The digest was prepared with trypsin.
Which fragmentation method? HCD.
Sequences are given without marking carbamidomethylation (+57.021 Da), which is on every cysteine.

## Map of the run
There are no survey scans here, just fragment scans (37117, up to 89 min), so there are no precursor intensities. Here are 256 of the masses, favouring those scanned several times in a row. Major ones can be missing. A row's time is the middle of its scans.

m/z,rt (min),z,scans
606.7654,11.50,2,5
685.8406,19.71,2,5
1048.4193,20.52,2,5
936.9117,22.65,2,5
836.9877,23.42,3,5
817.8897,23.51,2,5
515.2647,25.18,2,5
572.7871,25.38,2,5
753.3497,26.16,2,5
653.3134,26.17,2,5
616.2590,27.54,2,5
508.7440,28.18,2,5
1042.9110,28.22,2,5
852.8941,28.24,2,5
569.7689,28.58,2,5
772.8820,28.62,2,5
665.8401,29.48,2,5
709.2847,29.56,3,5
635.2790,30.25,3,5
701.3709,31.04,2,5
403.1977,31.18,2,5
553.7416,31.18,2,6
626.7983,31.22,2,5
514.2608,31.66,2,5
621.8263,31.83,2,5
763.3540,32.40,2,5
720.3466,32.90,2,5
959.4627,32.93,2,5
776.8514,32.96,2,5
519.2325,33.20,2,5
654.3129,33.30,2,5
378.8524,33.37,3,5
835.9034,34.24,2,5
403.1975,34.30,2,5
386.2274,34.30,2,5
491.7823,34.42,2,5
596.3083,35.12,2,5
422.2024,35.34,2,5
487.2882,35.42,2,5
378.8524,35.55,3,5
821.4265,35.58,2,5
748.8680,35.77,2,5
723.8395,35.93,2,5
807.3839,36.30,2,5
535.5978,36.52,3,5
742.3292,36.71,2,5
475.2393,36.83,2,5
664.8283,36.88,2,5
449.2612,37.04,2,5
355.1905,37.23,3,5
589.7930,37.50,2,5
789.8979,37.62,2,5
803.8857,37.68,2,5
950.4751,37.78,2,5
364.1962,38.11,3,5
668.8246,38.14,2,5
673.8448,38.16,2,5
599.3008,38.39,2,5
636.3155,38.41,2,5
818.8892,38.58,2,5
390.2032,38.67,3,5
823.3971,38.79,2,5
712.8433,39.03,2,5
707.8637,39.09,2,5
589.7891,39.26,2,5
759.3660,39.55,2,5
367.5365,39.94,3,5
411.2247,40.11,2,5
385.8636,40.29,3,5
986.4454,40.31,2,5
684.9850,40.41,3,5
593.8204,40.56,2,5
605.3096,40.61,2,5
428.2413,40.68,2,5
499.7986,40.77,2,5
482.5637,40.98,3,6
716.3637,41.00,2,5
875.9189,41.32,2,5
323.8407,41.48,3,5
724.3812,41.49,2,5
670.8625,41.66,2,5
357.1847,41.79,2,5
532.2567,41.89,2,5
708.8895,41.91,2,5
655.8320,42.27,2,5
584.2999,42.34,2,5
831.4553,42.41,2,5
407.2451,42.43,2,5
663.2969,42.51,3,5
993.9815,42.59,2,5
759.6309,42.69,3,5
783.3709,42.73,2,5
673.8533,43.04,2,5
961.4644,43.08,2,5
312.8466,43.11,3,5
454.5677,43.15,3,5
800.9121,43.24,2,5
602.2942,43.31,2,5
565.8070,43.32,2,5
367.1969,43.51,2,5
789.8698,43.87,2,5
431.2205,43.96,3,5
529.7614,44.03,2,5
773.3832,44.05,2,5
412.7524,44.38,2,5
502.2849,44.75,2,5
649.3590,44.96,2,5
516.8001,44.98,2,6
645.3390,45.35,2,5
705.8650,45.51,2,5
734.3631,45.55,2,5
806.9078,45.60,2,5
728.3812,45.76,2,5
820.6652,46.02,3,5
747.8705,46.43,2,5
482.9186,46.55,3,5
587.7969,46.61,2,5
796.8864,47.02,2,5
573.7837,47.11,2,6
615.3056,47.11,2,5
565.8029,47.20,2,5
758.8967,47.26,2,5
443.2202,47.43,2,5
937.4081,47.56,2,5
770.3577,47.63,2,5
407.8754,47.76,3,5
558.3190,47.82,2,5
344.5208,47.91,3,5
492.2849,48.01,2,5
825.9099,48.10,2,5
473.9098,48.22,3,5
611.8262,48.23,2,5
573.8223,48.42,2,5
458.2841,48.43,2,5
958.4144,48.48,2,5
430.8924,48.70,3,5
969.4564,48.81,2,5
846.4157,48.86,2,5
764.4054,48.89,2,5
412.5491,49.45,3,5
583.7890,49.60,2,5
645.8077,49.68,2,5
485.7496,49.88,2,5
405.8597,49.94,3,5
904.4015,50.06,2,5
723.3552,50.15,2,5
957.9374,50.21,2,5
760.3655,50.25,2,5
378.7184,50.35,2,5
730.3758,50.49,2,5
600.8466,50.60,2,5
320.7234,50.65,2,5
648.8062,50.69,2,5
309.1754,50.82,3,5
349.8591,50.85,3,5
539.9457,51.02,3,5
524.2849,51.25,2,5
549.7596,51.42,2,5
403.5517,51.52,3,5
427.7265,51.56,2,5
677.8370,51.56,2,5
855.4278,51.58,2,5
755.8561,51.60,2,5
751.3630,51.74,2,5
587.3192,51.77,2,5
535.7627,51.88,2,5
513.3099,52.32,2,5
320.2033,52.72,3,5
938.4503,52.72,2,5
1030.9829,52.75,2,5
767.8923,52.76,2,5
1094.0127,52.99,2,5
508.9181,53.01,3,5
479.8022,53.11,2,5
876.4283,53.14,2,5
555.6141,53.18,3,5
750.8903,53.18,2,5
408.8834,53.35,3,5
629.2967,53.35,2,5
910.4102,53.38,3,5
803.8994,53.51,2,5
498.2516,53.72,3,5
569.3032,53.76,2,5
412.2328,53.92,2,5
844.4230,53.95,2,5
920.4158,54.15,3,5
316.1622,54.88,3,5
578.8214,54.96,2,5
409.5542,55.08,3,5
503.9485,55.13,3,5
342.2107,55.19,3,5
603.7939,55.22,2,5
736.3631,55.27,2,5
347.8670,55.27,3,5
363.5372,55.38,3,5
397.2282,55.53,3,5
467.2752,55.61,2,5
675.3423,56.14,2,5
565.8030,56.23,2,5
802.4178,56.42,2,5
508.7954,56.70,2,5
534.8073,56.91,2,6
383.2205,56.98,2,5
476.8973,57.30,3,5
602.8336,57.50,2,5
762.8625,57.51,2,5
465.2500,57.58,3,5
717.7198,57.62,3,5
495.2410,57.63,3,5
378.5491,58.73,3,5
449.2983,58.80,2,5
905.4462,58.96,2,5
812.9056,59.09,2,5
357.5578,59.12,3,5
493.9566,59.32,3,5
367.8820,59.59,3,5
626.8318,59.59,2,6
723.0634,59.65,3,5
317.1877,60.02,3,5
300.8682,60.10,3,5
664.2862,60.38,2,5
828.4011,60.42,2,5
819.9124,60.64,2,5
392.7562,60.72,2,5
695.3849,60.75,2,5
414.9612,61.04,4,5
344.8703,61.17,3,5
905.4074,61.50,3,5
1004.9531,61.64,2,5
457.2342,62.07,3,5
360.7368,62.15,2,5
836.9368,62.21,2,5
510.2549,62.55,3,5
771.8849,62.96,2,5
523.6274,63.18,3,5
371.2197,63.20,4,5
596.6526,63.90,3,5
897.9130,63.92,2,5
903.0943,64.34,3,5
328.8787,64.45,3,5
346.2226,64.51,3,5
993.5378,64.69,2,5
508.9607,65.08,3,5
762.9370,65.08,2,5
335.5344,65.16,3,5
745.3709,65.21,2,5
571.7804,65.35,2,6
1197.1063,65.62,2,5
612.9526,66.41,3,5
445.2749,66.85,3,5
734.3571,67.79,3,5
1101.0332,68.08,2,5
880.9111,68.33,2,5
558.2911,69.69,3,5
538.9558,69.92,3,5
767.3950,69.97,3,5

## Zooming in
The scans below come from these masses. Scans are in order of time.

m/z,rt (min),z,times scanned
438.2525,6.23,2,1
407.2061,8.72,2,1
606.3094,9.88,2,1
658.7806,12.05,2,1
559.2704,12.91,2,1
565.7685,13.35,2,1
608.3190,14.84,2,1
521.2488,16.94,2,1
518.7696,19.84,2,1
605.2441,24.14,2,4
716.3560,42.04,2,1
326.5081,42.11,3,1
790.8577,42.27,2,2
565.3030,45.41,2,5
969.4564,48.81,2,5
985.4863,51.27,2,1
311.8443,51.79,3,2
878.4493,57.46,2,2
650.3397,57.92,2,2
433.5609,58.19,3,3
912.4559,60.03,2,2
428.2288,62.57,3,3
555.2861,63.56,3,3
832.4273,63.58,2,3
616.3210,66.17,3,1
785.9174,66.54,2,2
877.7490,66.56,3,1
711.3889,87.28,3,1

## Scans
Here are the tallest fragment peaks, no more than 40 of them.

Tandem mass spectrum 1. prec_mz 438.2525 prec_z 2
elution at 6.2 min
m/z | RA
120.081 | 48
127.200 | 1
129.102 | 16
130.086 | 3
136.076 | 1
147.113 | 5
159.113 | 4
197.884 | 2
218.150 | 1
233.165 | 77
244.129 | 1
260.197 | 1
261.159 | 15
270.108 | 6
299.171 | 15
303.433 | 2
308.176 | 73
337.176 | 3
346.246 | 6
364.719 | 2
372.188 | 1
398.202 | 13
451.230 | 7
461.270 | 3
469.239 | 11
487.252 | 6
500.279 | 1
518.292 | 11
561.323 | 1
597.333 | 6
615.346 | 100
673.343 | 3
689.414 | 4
Top candidate: FLPGDKAK (secure, 99%)
Explained peaks: 120.081 imm. F; 129.102 y1-H2O; 130.086 y1-NH3; 147.113 y1; 218.150 y2; 233.165 a2; 244.129 internal DK; 261.159 b2; 270.108 internal PGD; 299.171 y6-H2O++; 308.176 y6++; 346.246 y3; 364.719 y7++; 372.188 internal GDKA; 398.202 internal PGDK; 461.270 y4; 469.239 internal PGDKA; 500.279 y5-H2O; 518.292 y5; 597.333 y6-H2O; 615.346 y6

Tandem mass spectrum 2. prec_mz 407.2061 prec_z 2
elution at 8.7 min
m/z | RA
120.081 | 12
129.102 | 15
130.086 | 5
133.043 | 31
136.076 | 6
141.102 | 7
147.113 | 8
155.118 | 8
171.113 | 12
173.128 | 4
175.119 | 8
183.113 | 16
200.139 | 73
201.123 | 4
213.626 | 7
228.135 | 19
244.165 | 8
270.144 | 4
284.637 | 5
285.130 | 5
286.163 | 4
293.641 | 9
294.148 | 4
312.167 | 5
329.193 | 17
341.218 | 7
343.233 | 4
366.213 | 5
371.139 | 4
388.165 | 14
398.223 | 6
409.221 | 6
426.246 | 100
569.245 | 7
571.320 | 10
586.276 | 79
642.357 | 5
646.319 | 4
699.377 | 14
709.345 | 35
Top candidate: NLCPPGR (probable, 90%)
Explained peaks: 133.043 imm. C(cam); 175.119 y1; 200.139 a2; 213.626 y4++; 228.135 b2; 285.130 y5-NH3++; 293.641 y5++; 312.167 y3-NH3; 329.193 y3; 371.139 b3-NH3; 388.165 b3; 409.221 y4-NH3; 426.246 y4; 569.245 y5-NH3; 586.276 y5

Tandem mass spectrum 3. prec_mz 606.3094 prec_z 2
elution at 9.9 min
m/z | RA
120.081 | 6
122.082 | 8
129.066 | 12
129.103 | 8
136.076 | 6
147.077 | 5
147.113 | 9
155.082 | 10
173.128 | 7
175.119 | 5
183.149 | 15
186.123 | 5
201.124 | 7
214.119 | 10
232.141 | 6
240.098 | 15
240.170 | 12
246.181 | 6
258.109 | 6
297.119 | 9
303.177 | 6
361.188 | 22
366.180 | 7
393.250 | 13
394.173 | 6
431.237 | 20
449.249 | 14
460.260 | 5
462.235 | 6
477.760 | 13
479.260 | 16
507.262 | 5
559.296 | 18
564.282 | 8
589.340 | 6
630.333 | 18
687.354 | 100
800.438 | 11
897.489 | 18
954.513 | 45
Top candidate: EQGPIGAQGAAGR (secure, 99%)
Explained peaks: 129.066 internal GA; 155.082 internal GP; 175.119 y1; 232.141 y2; 240.098 b2-H2O; 258.109 b2; 297.119 b3-H2O; 303.177 y3; 394.173 b4-H2O; 431.237 y5; 449.249 y10++; 477.760 y11++; 507.262 b5-H2O; 559.296 y6; 564.282 b6-H2O; 630.333 y7; 687.354 y8; 800.438 y9; 897.489 y10; 954.513 y11

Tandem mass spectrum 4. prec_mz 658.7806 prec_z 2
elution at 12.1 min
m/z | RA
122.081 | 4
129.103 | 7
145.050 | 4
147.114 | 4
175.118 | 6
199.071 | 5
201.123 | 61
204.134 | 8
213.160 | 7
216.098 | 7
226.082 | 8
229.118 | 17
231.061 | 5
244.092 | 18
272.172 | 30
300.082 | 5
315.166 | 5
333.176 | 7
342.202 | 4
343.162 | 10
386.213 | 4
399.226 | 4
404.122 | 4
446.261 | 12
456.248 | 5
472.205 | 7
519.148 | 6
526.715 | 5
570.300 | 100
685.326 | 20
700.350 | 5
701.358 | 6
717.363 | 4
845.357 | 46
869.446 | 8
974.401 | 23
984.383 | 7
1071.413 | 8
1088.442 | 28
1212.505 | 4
Top candidate: DINECDPSNPR (secure, 99%)
Explained peaks: 175.118 y1; 201.123 a2; 216.098 internal NE-CO; 226.082 internal NE-H2O; 229.118 b2; 244.092 internal NE; 272.172 y2; 315.166 a3; 343.162 b3; 386.213 y3; 404.122 internal NEC; 472.205 b4; 519.148 internal NECD; 570.300 y5; 685.326 y6; 845.357 y7; 974.401 y8; 1071.413 y9-NH3; 1088.442 y9

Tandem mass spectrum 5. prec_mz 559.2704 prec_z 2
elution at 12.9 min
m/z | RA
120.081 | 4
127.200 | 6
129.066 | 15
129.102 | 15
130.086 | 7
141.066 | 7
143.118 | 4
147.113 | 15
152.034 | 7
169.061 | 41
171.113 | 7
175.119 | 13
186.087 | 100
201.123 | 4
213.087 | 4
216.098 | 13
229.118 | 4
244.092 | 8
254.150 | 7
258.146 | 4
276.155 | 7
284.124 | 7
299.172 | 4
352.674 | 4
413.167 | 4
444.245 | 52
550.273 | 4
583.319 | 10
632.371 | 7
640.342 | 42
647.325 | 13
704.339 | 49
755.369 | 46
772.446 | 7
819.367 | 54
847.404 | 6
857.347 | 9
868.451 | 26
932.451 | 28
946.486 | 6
Top candidate: GQIDGPEVM[Oxidation]R (secure, 99%)
Explained peaks: 169.061 b2-NH3; 175.119 y1; 186.087 b2; 201.123 internal ID-CO; 229.118 internal ID; 284.124 internal GPE; 299.172 b3; 352.674 y6++; 583.319 y5-CH4SO; 640.342 y6-CH4SO; 647.325 y5; 704.339 y6; 755.369 y7-CH4SO; 819.367 y7; 868.451 y8-CH4SO; 932.451 y8

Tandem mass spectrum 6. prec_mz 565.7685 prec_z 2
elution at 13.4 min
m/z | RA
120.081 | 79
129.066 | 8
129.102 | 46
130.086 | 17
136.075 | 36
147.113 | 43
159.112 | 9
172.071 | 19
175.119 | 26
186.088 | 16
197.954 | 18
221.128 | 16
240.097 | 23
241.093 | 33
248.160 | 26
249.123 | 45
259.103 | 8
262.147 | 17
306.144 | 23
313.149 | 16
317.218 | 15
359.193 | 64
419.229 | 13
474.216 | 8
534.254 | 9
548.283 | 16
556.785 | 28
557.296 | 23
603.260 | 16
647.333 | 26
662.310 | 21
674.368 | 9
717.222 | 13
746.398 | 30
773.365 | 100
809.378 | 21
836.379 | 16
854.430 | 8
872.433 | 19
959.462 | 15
Top candidate: GNSVGIEDPDK (secure, 99%)
Explained peaks: 129.102 y1-H2O; 130.086 y1-NH3; 147.113 y1; 172.071 b2; 241.093 b3-H2O; 259.103 b3; 359.193 y3; 474.216 y4; 603.260 y5; 773.365 y7; 854.430 y8-H2O; 872.433 y8; 959.462 y9

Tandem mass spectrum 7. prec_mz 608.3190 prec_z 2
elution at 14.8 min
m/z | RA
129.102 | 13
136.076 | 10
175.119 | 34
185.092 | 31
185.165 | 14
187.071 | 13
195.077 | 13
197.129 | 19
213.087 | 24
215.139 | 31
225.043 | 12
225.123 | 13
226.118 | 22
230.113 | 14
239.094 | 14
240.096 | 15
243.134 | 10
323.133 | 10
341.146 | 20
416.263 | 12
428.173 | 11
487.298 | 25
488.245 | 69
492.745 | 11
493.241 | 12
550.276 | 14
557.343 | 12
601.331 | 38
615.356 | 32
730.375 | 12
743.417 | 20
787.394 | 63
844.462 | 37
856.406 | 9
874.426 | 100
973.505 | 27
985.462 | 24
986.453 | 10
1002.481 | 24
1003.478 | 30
Top candidate: ELETQQAQLR (secure, 99%)
Explained peaks: 175.119 y1; 215.139 a2; 225.123 b2-H2O; 243.134 b2; 416.263 y3; 487.298 y4; 615.356 y5; 743.417 y6; 844.462 y7; 973.505 y8

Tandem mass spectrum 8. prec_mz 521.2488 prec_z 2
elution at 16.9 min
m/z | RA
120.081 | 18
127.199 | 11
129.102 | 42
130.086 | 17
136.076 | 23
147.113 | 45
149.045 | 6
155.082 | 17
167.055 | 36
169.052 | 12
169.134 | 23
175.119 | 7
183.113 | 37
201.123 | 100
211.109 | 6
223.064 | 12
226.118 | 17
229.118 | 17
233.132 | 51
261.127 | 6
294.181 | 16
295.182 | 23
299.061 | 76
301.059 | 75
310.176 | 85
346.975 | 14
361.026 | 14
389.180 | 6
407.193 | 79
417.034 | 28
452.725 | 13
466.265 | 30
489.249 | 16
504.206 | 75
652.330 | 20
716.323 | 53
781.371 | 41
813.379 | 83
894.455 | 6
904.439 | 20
Top candidate: EVPGAYDYK (secure, 99%)
Explained peaks: 129.102 y1-H2O; 130.086 y1-NH3; 136.076 imm. Y; 147.113 y1; 201.123 a2; 211.109 b2-H2O; 226.118 internal PGA; 229.118 b2; 310.176 y2; 389.180 internal PGAY; 407.193 y7++; 504.206 internal PGAYD; 716.323 y6; 813.379 y7

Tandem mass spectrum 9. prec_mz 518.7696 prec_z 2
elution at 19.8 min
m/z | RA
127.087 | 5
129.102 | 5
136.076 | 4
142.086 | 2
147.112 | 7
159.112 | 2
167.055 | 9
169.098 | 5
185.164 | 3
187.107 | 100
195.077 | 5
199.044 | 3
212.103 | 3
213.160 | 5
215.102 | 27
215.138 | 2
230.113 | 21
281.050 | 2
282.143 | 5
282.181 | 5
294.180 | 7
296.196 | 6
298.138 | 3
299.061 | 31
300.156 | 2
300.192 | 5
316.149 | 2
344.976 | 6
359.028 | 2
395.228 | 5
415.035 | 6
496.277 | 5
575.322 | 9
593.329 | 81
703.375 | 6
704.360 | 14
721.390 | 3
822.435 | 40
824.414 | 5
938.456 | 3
Top candidate: DVTQPTTFK (secure, 99%)
Explained peaks: 129.102 y1-H2O; 147.112 y1; 187.107 a2; 212.103 internal TQ-H2O; 215.102 b2; 230.113 internal TQ; 282.143 internal PTT-H2O; 294.180 y2; 298.138 b3-H2O; 300.156 internal PTT; 316.149 b3; 395.228 y3; 496.277 y4; 575.322 y5-H2O; 593.329 y5; 703.375 y6-H2O; 704.360 y6-NH3; 721.390 y6; 822.435 y7

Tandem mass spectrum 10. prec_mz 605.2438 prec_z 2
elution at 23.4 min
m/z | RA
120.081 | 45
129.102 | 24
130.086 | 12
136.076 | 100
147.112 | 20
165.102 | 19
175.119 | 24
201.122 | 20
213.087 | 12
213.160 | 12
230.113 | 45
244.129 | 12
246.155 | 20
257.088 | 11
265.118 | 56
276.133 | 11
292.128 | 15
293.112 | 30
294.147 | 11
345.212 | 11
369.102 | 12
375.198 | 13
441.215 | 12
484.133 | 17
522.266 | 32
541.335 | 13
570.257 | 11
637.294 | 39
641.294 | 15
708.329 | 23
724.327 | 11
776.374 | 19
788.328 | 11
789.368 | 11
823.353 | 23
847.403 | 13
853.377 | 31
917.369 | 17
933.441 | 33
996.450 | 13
Top candidate: YEEM[Oxidation]AEFM[Oxidation]K (secure, 99%)
Explained peaks: 120.081 imm. F; 129.102 y1-H2O; 130.086 y1-NH3; 136.076 imm. Y; 147.112 y1; 265.118 a2; 293.112 b2; 294.147 y2; 441.215 y3; 570.257 y4; 641.294 y5; 724.327 y6-CH4SO; 788.328 y6; 853.377 y7-CH4SO; 917.369 y7

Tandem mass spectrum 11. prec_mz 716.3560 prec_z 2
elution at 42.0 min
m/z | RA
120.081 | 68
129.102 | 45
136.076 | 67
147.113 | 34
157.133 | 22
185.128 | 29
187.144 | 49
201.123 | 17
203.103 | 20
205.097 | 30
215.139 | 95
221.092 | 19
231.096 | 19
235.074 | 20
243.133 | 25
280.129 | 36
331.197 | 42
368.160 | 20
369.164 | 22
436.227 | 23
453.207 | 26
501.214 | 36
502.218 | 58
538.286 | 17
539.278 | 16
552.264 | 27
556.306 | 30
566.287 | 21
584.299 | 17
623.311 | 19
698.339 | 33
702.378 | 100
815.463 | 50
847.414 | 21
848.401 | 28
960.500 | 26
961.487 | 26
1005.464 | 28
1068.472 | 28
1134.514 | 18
Top candidate: EGANVLATDIN[Deamidated]GEK (outside chance, 30%); or EGANVLATDINGEK as its M+1 isotope (outside chance, 5%)
The extra dalton could be deamidation or an isotope peak.
Explained peaks, taking the likeliest candidate: 129.102 y1-H2O; 147.113 y1; 453.207 b5-H2O; 556.306 a6; 566.287 b6-H2O; 584.299 b6; 623.311 y12++; 848.401 y8; 961.487 y9

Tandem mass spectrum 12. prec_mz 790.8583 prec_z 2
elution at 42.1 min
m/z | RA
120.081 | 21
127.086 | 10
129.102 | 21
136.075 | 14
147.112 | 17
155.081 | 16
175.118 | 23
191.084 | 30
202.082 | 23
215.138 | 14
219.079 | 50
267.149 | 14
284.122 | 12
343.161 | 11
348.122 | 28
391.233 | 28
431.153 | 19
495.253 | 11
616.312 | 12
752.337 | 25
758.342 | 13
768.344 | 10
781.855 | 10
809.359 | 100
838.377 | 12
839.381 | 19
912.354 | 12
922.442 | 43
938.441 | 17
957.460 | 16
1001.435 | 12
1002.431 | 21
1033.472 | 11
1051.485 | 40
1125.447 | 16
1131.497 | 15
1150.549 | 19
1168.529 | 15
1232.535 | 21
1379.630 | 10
Top candidate: NSGGDVEIGPCGGFSK (secure, 99%)
Explained peaks: 120.081 imm. F; 127.086 internal GP-CO; 129.102 y1-H2O; 147.112 y1; 155.081 internal GP; 202.082 b2; 431.153 b5; 495.253 y5; 752.337 y7; 809.359 y8; 922.442 y9; 1033.472 y10-H2O; 1051.485 y10; 1150.549 y11; 1379.630 y14
Probably mixed in: M[Oxidation]AETEYANM[Oxidation]DPFK, charge 2, m/z 789.83; its peaks: 219.079 b2; 348.122 b3; 391.233 y3; 838.377 y7; 1001.435 y8

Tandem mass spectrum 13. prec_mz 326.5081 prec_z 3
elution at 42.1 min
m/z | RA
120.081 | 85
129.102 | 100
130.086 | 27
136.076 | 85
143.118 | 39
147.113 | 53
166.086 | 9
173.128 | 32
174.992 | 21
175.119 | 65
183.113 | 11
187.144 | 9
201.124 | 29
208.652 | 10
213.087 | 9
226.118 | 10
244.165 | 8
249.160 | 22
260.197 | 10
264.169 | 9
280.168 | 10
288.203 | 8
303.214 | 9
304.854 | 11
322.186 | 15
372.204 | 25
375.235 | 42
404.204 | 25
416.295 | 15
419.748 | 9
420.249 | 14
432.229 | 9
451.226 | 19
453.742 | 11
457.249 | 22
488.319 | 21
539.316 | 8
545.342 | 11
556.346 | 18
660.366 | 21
Top candidate: AVM[Oxidation]DELKR (secure, 99%)
Explained peaks: 143.118 a2; 175.119 y1; 208.652 y3++; 264.169 y4-H2O++; 303.214 y2; 372.204 y6-CH4SO++; 404.204 y6++; 416.295 y3; 453.742 y7++; 545.342 y4; 660.366 y5

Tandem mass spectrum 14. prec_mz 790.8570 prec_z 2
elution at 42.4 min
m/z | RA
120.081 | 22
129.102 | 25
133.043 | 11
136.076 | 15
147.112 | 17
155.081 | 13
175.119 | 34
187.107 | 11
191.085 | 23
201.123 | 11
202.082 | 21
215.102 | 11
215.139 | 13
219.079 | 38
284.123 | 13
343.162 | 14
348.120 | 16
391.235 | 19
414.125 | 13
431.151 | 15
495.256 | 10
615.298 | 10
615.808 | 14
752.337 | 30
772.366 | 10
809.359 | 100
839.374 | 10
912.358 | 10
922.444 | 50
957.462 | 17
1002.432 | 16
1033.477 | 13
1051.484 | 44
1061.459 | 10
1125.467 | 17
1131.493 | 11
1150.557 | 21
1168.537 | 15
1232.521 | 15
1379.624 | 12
The same precursor as scan 12 and at about the same time. The peaks in common include scan 12's y1, y5, y7, y8, y9, y10, y11 and y14.
Top candidate: NSGGDVEIGPCGGFSK (secure, 99%)
Explained peaks: 120.081 imm. F; 129.102 y1-H2O; 133.043 imm. C(cam); 147.112 y1; 155.081 internal GP; 187.107 internal DV-CO; 202.082 b2; 215.102 internal DV; 414.125 b5-NH3; 431.151 b5; 495.256 y5; 752.337 y7; 809.359 y8; 922.444 y9; 1033.477 y10-H2O; 1051.484 y10; 1125.467 b12-H2O; 1150.557 y11; 1379.624 y14

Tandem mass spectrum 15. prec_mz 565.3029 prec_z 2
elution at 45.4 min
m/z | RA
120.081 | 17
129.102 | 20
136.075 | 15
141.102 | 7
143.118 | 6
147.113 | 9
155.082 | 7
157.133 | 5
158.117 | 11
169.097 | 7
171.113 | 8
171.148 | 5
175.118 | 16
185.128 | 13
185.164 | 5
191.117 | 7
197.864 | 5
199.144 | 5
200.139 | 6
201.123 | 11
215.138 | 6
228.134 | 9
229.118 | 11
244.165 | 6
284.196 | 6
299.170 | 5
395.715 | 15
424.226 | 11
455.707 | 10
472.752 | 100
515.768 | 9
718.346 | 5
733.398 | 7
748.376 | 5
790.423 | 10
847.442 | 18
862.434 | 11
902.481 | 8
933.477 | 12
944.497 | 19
Top candidate: VPAEYANLPR (probable, 90%)
Explained peaks: 136.075 imm. Y; 175.118 y1; 515.768 y9++; 733.398 y6; 862.434 y7; 933.477 y8

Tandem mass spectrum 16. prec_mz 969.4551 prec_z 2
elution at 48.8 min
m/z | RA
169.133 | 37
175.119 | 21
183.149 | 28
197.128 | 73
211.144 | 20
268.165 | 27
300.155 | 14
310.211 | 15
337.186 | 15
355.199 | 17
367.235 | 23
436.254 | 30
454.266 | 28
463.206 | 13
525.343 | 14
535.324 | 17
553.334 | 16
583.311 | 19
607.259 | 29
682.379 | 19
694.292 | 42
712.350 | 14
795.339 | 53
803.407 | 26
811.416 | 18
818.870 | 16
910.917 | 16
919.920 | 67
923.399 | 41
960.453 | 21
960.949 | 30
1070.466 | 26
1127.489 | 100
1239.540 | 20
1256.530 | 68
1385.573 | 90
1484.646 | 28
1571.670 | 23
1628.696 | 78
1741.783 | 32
Top candidate: VAEITNACFEPANQM[Oxidation]VK (uncertain, 40%)
Explained peaks: 300.155 b3; 803.407 y7; 910.917 y16-H2O++; 919.920 y16++; 960.453 precursor-H2O++; 960.949 precursor-NH3++; 1239.540 y10

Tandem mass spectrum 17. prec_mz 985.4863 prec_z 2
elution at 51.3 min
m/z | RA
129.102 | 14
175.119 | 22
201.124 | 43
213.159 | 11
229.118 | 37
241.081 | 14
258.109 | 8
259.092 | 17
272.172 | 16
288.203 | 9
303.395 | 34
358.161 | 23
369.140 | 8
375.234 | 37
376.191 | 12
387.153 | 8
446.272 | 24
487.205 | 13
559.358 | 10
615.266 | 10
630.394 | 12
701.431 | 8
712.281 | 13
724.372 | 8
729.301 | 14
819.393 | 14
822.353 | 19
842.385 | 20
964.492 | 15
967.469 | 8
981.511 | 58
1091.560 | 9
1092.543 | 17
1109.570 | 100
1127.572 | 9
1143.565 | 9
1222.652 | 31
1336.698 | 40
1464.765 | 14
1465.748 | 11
Top candidate: AENGGGQLVVENTAEDPLR as its M+1 isotope (outside chance, 35%); or EEQEVYEFTVIARDGGK (outside chance, 10%)
Different peptides fit this precursor.
Explained peaks, taking the likeliest candidate: 175.119 y1; 288.203 y2; 1143.565 y10; 1465.748 y13-H2O

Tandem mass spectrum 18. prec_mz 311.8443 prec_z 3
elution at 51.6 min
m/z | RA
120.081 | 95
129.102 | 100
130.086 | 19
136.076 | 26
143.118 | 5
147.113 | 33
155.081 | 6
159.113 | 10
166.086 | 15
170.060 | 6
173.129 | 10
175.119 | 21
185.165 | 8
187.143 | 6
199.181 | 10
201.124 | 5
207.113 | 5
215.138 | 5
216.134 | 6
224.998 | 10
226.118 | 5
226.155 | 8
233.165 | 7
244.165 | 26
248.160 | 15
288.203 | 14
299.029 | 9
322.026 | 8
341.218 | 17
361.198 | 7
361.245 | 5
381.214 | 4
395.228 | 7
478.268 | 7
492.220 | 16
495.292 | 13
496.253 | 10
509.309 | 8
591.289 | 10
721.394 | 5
Top candidate: FYKGPPPK (probable, 95%)
Explained peaks: 120.081 imm. F; 129.102 y1-H2O; 130.086 y1-NH3; 136.076 imm. Y; 147.113 y1; 155.081 internal GP; 226.155 y2-H2O; 244.165 y2; 341.218 y3; 478.268 y5-NH3; 495.292 y5; 496.253 b4

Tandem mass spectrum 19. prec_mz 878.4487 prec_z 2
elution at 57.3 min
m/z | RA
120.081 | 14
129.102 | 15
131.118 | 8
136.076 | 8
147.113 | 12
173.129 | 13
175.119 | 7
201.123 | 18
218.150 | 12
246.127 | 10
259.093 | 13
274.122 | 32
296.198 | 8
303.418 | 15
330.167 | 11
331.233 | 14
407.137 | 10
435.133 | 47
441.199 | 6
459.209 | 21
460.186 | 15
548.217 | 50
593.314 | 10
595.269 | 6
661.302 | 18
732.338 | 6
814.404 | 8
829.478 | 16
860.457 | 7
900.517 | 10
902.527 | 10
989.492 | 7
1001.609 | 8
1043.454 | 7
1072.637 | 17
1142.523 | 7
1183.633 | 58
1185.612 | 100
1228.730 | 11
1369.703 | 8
Top candidate: ICLGEPADAPLVQSGTK (probable, 90%)
Explained peaks: 129.102 y1-H2O; 147.113 y1; 246.127 a2; 274.122 b2; 460.186 internal CLGE; 829.478 y8; 900.517 y9; 1183.633 y12; 1369.703 y14

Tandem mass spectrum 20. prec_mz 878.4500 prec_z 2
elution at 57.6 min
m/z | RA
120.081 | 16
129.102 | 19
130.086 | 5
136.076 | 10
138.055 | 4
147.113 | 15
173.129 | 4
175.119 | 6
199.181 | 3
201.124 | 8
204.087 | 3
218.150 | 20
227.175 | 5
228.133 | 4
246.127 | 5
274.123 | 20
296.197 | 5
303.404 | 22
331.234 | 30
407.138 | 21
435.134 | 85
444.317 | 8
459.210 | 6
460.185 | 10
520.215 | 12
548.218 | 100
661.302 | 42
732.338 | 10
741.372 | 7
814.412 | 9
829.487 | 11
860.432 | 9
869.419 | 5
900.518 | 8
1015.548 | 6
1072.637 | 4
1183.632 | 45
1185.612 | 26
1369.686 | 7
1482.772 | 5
The same precursor as scan 19 and at about the same time. Recurring here: scan 19's b2, y1, y8, y9, y12 and y14.
Top candidate: ICLGEPADAPLVQSGTK (probable, 90%)
Explained peaks: 129.102 y1-H2O; 130.086 y1-NH3; 147.113 y1; 246.127 a2; 274.123 b2; 460.185 internal CLGE; 741.372 b7; 829.487 y8; 900.518 y9; 1015.548 y10; 1183.632 y12; 1369.686 y14; 1482.772 y15

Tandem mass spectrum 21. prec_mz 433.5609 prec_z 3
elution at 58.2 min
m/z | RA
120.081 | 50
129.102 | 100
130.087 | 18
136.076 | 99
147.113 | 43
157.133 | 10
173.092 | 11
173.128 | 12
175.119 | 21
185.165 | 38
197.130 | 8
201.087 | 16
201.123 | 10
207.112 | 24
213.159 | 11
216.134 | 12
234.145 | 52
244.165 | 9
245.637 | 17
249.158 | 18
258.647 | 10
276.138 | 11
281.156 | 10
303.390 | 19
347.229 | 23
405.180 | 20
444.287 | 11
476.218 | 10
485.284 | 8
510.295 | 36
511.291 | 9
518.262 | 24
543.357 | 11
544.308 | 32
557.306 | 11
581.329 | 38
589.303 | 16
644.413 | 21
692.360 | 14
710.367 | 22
Top candidate: M[Oxidation]KEIAEAYLSK (secure, 99%)
Explained peaks: 129.102 y1-H2O; 130.087 y1-NH3; 136.076 imm. Y; 147.113 y1; 173.092 internal AE-CO; 173.128 internal LS-CO; 201.087 internal AE; 201.123 internal LS; 216.134 y2-H2O; 234.145 y2; 276.138 b2; 347.229 y3; 405.180 b3; 510.295 y4; 518.262 b4; 581.329 y5; 589.303 b5; 692.360 y6-H2O; 710.367 y6

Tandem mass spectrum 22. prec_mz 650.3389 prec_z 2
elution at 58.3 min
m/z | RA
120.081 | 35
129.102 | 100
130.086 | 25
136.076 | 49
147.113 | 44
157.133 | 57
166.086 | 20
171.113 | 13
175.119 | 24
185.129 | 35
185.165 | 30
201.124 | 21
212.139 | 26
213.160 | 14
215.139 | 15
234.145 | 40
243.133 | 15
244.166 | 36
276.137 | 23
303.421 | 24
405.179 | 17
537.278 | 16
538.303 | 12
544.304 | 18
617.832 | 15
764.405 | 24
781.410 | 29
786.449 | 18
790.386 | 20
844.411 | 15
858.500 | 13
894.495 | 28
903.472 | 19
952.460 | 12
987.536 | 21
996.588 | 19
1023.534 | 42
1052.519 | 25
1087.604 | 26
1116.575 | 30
Top candidate: M[Oxidation]KEIAEAYLSK as its M+1 isotope (secure, 99%)
Explained peaks: 129.102 y1-H2O; 130.086 y1-NH3; 136.076 imm. Y; 147.113 y1; 212.139 b2-CH4SO; 234.145 y2; 276.137 b2; 405.179 b3; 781.410 y7; 894.495 y8; 1023.534 y9

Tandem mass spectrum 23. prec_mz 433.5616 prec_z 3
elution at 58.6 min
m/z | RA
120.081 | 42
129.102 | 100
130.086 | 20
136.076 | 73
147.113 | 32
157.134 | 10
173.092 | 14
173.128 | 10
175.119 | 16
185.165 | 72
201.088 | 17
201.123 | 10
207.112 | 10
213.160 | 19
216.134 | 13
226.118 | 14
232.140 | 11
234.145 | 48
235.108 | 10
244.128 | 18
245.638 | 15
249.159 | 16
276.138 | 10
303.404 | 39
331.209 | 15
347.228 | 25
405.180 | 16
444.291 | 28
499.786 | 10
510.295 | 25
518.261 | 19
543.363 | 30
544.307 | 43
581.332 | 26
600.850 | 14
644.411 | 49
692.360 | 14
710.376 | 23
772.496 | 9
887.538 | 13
The same precursor as scan 21 and at about the same time. Shared peaks include scan 21's b3, b4, y1, y2, y3, y4, y5 and y6.
Top candidate: M[Oxidation]KEIAEAYLSK (secure, 99%)
Explained peaks: 129.102 y1-H2O; 130.086 y1-NH3; 136.076 imm. Y; 147.113 y1; 216.134 y2-H2O; 234.145 y2; 276.138 b2; 347.228 y3; 405.180 b3; 510.295 y4; 518.261 b4; 581.332 y5; 692.360 y6-H2O; 710.376 y6

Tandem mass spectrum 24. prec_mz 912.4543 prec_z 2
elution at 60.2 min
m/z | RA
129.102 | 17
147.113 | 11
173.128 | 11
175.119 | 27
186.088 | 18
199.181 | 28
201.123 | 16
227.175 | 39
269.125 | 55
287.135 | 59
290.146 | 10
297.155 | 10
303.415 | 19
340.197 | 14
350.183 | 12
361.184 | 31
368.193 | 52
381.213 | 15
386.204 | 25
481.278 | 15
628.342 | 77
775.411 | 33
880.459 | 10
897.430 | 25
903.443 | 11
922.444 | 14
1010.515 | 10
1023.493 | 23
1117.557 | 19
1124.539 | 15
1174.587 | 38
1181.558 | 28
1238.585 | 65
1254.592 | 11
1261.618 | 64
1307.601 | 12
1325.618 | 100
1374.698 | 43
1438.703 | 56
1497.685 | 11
Top candidate: ILVDQDEISENSVFSK as its M+1 isotope (probable, 85%)
Explained peaks: 129.102 y1-H2O; 147.113 y1; 199.181 a2; 227.175 b2; 381.213 y3; 897.430 y8; 903.443 precursor-NH3++; 1010.515 y9; 1124.539 b10-H2O; 1238.585 b11-H2O; 1254.592 y11; 1325.618 b12-H2O

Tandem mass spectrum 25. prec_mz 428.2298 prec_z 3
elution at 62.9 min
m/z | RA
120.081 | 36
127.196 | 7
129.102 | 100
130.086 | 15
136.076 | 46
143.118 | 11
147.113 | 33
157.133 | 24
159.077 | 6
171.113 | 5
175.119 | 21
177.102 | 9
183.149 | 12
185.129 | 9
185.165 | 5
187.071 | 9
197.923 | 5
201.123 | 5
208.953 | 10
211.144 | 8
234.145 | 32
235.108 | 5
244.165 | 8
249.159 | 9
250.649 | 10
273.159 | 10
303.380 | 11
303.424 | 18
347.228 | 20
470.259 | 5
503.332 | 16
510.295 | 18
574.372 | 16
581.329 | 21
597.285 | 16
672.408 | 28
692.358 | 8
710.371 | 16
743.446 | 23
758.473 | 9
Against scan 21, this peptide measures about 15.99 Da lighter. Shared peaks include scan 21's y1, y2, y3, y4, y5 and y6.
Top candidate: MKEIAEAYLSK (secure, 99%)
Explained peaks: 129.102 y1-H2O; 130.086 y1-NH3; 136.076 imm. Y; 147.113 y1; 234.145 y2; 347.228 y3; 510.295 y4; 581.329 y5; 692.358 y6-H2O; 710.371 y6

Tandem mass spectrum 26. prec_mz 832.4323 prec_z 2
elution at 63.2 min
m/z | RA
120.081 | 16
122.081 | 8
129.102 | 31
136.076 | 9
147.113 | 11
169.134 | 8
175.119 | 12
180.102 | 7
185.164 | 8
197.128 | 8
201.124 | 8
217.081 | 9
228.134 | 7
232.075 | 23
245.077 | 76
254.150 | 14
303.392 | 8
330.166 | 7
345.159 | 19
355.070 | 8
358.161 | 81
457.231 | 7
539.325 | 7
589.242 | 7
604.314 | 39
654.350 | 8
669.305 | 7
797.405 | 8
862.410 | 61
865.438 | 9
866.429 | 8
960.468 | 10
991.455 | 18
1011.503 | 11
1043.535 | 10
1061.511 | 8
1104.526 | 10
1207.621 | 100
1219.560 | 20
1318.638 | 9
Top candidate: DELVPVEEVDKYTK (probable, 90%)
Explained peaks: 129.102 y1-H2O; 136.076 imm. Y; 147.113 y1; 169.134 internal VP-CO; 197.128 internal VP; 217.081 a2; 245.077 b2; 330.166 a3; 358.161 b3; 457.231 b4; 539.325 y4; 604.314 y10++; 654.350 y5; 865.438 y7-NH3; 1011.503 y8; 1207.621 y10

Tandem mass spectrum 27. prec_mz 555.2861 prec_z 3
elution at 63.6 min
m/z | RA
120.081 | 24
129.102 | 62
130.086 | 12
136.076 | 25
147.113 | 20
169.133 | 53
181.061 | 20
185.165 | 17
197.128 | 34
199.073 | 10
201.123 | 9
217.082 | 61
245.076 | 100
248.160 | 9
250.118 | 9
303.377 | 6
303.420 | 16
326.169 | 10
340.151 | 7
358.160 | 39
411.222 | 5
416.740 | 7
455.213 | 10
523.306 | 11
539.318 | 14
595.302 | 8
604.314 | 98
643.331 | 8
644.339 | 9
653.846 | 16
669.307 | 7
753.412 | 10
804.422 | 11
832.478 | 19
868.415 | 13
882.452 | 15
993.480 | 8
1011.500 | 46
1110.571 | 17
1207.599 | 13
Same neutral mass as scan 26, in a different charge state and at about the same time. Recurring here: scan 26's b2, b3, y1, y4, y8 and y10++.
Top candidate: DELVPVEEVDKYTK (secure, 99%)
Explained peaks: 129.102 y1-H2O; 130.086 y1-NH3; 136.076 imm. Y; 147.113 y1; 169.133 internal VP-CO; 197.128 internal VP; 217.082 a2; 245.076 b2; 248.160 y2; 326.169 internal PVE; 340.151 b3-H2O; 358.160 b3; 411.222 y3; 455.213 internal PVEE; 539.318 y4; 595.302 y10-H2O++; 604.314 y10++; 653.846 y11++; 669.307 internal PVEEVD; 753.412 y6; 882.452 y7; 993.480 y8-H2O; 1011.500 y8; 1110.571 y9

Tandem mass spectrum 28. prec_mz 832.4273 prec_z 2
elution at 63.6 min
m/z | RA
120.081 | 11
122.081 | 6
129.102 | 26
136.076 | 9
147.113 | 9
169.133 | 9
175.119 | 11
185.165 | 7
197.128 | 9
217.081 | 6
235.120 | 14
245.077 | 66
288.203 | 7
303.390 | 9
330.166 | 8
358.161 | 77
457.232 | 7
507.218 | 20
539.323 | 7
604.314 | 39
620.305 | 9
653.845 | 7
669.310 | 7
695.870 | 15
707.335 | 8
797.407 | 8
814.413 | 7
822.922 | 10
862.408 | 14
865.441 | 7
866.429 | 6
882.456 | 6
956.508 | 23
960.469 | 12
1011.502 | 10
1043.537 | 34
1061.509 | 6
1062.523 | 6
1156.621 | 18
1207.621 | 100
The same neutral mass as scan 27, in a different charge state and at about the same time. Shared peaks include that scan's b2, b3, y1, y4, y7, y8, y10++ and y11++.
Top candidate: DELVPVEEVDKYTK (secure, 99%)
Explained peaks: 129.102 y1-H2O; 136.076 imm. Y; 147.113 y1; 169.133 internal VP-CO; 197.128 internal VP; 217.081 a2; 245.077 b2; 330.166 a3; 358.161 b3; 457.232 b4; 539.323 y4; 604.314 y10++; 653.845 y11++; 669.310 internal PVEEVD; 882.456 y7; 1011.502 y8; 1207.621 y10

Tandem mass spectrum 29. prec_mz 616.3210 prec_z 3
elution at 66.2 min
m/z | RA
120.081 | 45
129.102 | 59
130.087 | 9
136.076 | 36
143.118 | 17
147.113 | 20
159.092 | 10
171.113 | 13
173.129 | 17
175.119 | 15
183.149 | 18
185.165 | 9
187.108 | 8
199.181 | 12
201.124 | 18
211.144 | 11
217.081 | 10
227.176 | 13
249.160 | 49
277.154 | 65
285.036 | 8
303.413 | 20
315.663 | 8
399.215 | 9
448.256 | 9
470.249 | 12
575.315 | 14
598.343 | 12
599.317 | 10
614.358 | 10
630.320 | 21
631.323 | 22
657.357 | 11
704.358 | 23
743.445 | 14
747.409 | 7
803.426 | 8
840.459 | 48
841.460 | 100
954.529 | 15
Top candidate: KFTTVVADTGDFESISK as its M+2 isotope (uncertain, 55%); or GVGIISEGTETVEDIATR (outside chance, 15%)
Different peptides fit this precursor.
Explained peaks, taking the likeliest candidate: 120.081 imm. F; 129.102 y1-H2O; 130.087 y1-NH3; 147.113 y1

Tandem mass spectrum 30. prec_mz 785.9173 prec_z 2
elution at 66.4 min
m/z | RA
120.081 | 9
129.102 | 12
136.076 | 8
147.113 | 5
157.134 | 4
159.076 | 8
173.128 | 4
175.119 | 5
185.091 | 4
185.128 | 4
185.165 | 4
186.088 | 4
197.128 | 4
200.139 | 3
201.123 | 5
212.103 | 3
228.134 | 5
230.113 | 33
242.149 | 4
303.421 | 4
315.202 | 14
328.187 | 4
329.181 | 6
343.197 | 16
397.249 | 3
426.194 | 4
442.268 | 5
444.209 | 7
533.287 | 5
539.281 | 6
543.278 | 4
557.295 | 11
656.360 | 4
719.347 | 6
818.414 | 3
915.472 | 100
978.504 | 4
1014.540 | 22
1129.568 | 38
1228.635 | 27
Top candidate: TGAIVDVPVGEGMLGR (secure, 99%)
Explained peaks: 157.134 internal AI-CO; 159.076 b2; 175.119 y1; 185.128 internal AI; 197.128 internal VP; 212.103 b3-H2O; 230.113 b3; 242.149 internal GAI; 315.202 a4; 328.187 internal IVD; 343.197 b4; 442.268 b5; 533.287 y5; 539.281 b6-H2O; 557.295 b6; 656.360 b7; 719.347 y7; 818.414 y8; 915.472 y9; 1014.540 y10; 1129.568 y11; 1228.635 y12

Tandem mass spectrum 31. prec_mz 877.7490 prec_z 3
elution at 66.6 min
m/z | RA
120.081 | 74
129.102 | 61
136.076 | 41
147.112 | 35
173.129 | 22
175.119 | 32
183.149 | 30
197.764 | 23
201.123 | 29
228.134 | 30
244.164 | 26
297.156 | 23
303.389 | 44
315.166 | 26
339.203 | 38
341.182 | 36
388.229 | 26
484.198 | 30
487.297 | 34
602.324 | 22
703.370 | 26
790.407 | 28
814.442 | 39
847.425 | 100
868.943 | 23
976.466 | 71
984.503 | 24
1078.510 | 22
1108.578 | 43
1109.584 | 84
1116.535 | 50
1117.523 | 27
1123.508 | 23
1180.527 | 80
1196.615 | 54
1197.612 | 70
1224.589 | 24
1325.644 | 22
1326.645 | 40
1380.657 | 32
Top candidate: ESGIDYPIQTFSIGM[Oxidation]EGSTDVAAAR (probable, 90%)
Explained peaks: 120.081 imm. F; 136.076 imm. Y; 175.119 y1; 339.203 internal PIQ; 388.229 y4; 484.198 b5-H2O; 487.297 y5; 602.324 y6; 703.370 y7; 790.407 y8; 847.425 y9; 976.466 y10; 1123.508 y11; 1180.527 y12; 1380.657 y14

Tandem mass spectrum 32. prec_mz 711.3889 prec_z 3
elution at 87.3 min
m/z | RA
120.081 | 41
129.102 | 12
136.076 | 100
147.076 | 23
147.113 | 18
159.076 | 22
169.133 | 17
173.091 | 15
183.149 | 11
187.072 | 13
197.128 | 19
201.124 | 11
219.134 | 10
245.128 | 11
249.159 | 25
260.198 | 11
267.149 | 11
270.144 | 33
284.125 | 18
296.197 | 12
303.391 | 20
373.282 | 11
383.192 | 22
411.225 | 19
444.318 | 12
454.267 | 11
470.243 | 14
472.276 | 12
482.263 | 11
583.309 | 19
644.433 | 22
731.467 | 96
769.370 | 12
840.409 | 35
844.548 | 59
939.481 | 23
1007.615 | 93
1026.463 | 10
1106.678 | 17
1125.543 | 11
Top candidate: DAPVVDTAEQVYISSLALLK (secure, 99%)
Explained peaks: 129.102 y1-H2O; 136.076 imm. Y; 147.113 y1; 159.076 a2; 169.133 internal PV-CO; 173.091 internal TA; 187.072 b2; 197.128 internal PV; 201.124 internal IS; 260.198 y2; 284.125 b3; 296.197 internal PVV; 373.282 y3; 383.192 b4; 411.225 internal PVVD; 444.318 y4; 454.267 a5; 482.263 b5; 583.309 internal PVVDTA; 644.433 y6; 731.467 y7; 769.370 b8; 844.548 y8; 1007.615 y9; 1026.463 b10; 1106.678 y10; 1125.543 b11

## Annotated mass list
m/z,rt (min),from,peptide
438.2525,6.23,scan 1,FLPGDKAK
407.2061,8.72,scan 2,NLCPPGR
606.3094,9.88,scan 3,EQGPIGAQGAAGR
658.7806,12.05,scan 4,DINECDPSNPR
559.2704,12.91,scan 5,GQIDGPEVM[Oxidation]R
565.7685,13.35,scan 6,GNSVGIEDPDK
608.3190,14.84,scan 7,ELETQQAQLR
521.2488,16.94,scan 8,EVPGAYDYK
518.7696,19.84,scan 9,DVTQPTTFK
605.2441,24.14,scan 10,YEEM[Oxidation]AEFM[Oxidation]K
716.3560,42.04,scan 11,EGANVLATDIN[Deamidated]GEK (only a guess)
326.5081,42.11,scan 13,AVM[Oxidation]DELKR
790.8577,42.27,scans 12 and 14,NSGGDVEIGPCGGFSK
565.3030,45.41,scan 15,VPAEYANLPR
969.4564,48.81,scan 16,VAEITNACFEPANQM[Oxidation]VK (only a guess)
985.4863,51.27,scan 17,AENGGGQLVVENTAEDPLR as its M+1 isotope (only a guess)
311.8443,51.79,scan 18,FYKGPPPK
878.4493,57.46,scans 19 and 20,ICLGEPADAPLVQSGTK
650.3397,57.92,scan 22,M[Oxidation]KEIAEAYLSK as its M+1 isotope
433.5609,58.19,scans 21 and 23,M[Oxidation]KEIAEAYLSK
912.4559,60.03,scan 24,ILVDQDEISENSVFSK as its M+1 isotope
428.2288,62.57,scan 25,MKEIAEAYLSK
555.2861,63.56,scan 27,DELVPVEEVDKYTK
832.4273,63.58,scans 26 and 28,DELVPVEEVDKYTK
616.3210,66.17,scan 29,KFTTVVADTGDFESISK as its M+2 isotope (uncertain)
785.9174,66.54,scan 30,TGAIVDVPVGEGMLGR
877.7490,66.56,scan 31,ESGIDYPIQTFSIGM[Oxidation]EGSTDVAAAR
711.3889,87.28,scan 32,DAPVVDTAEQVYISSLALLK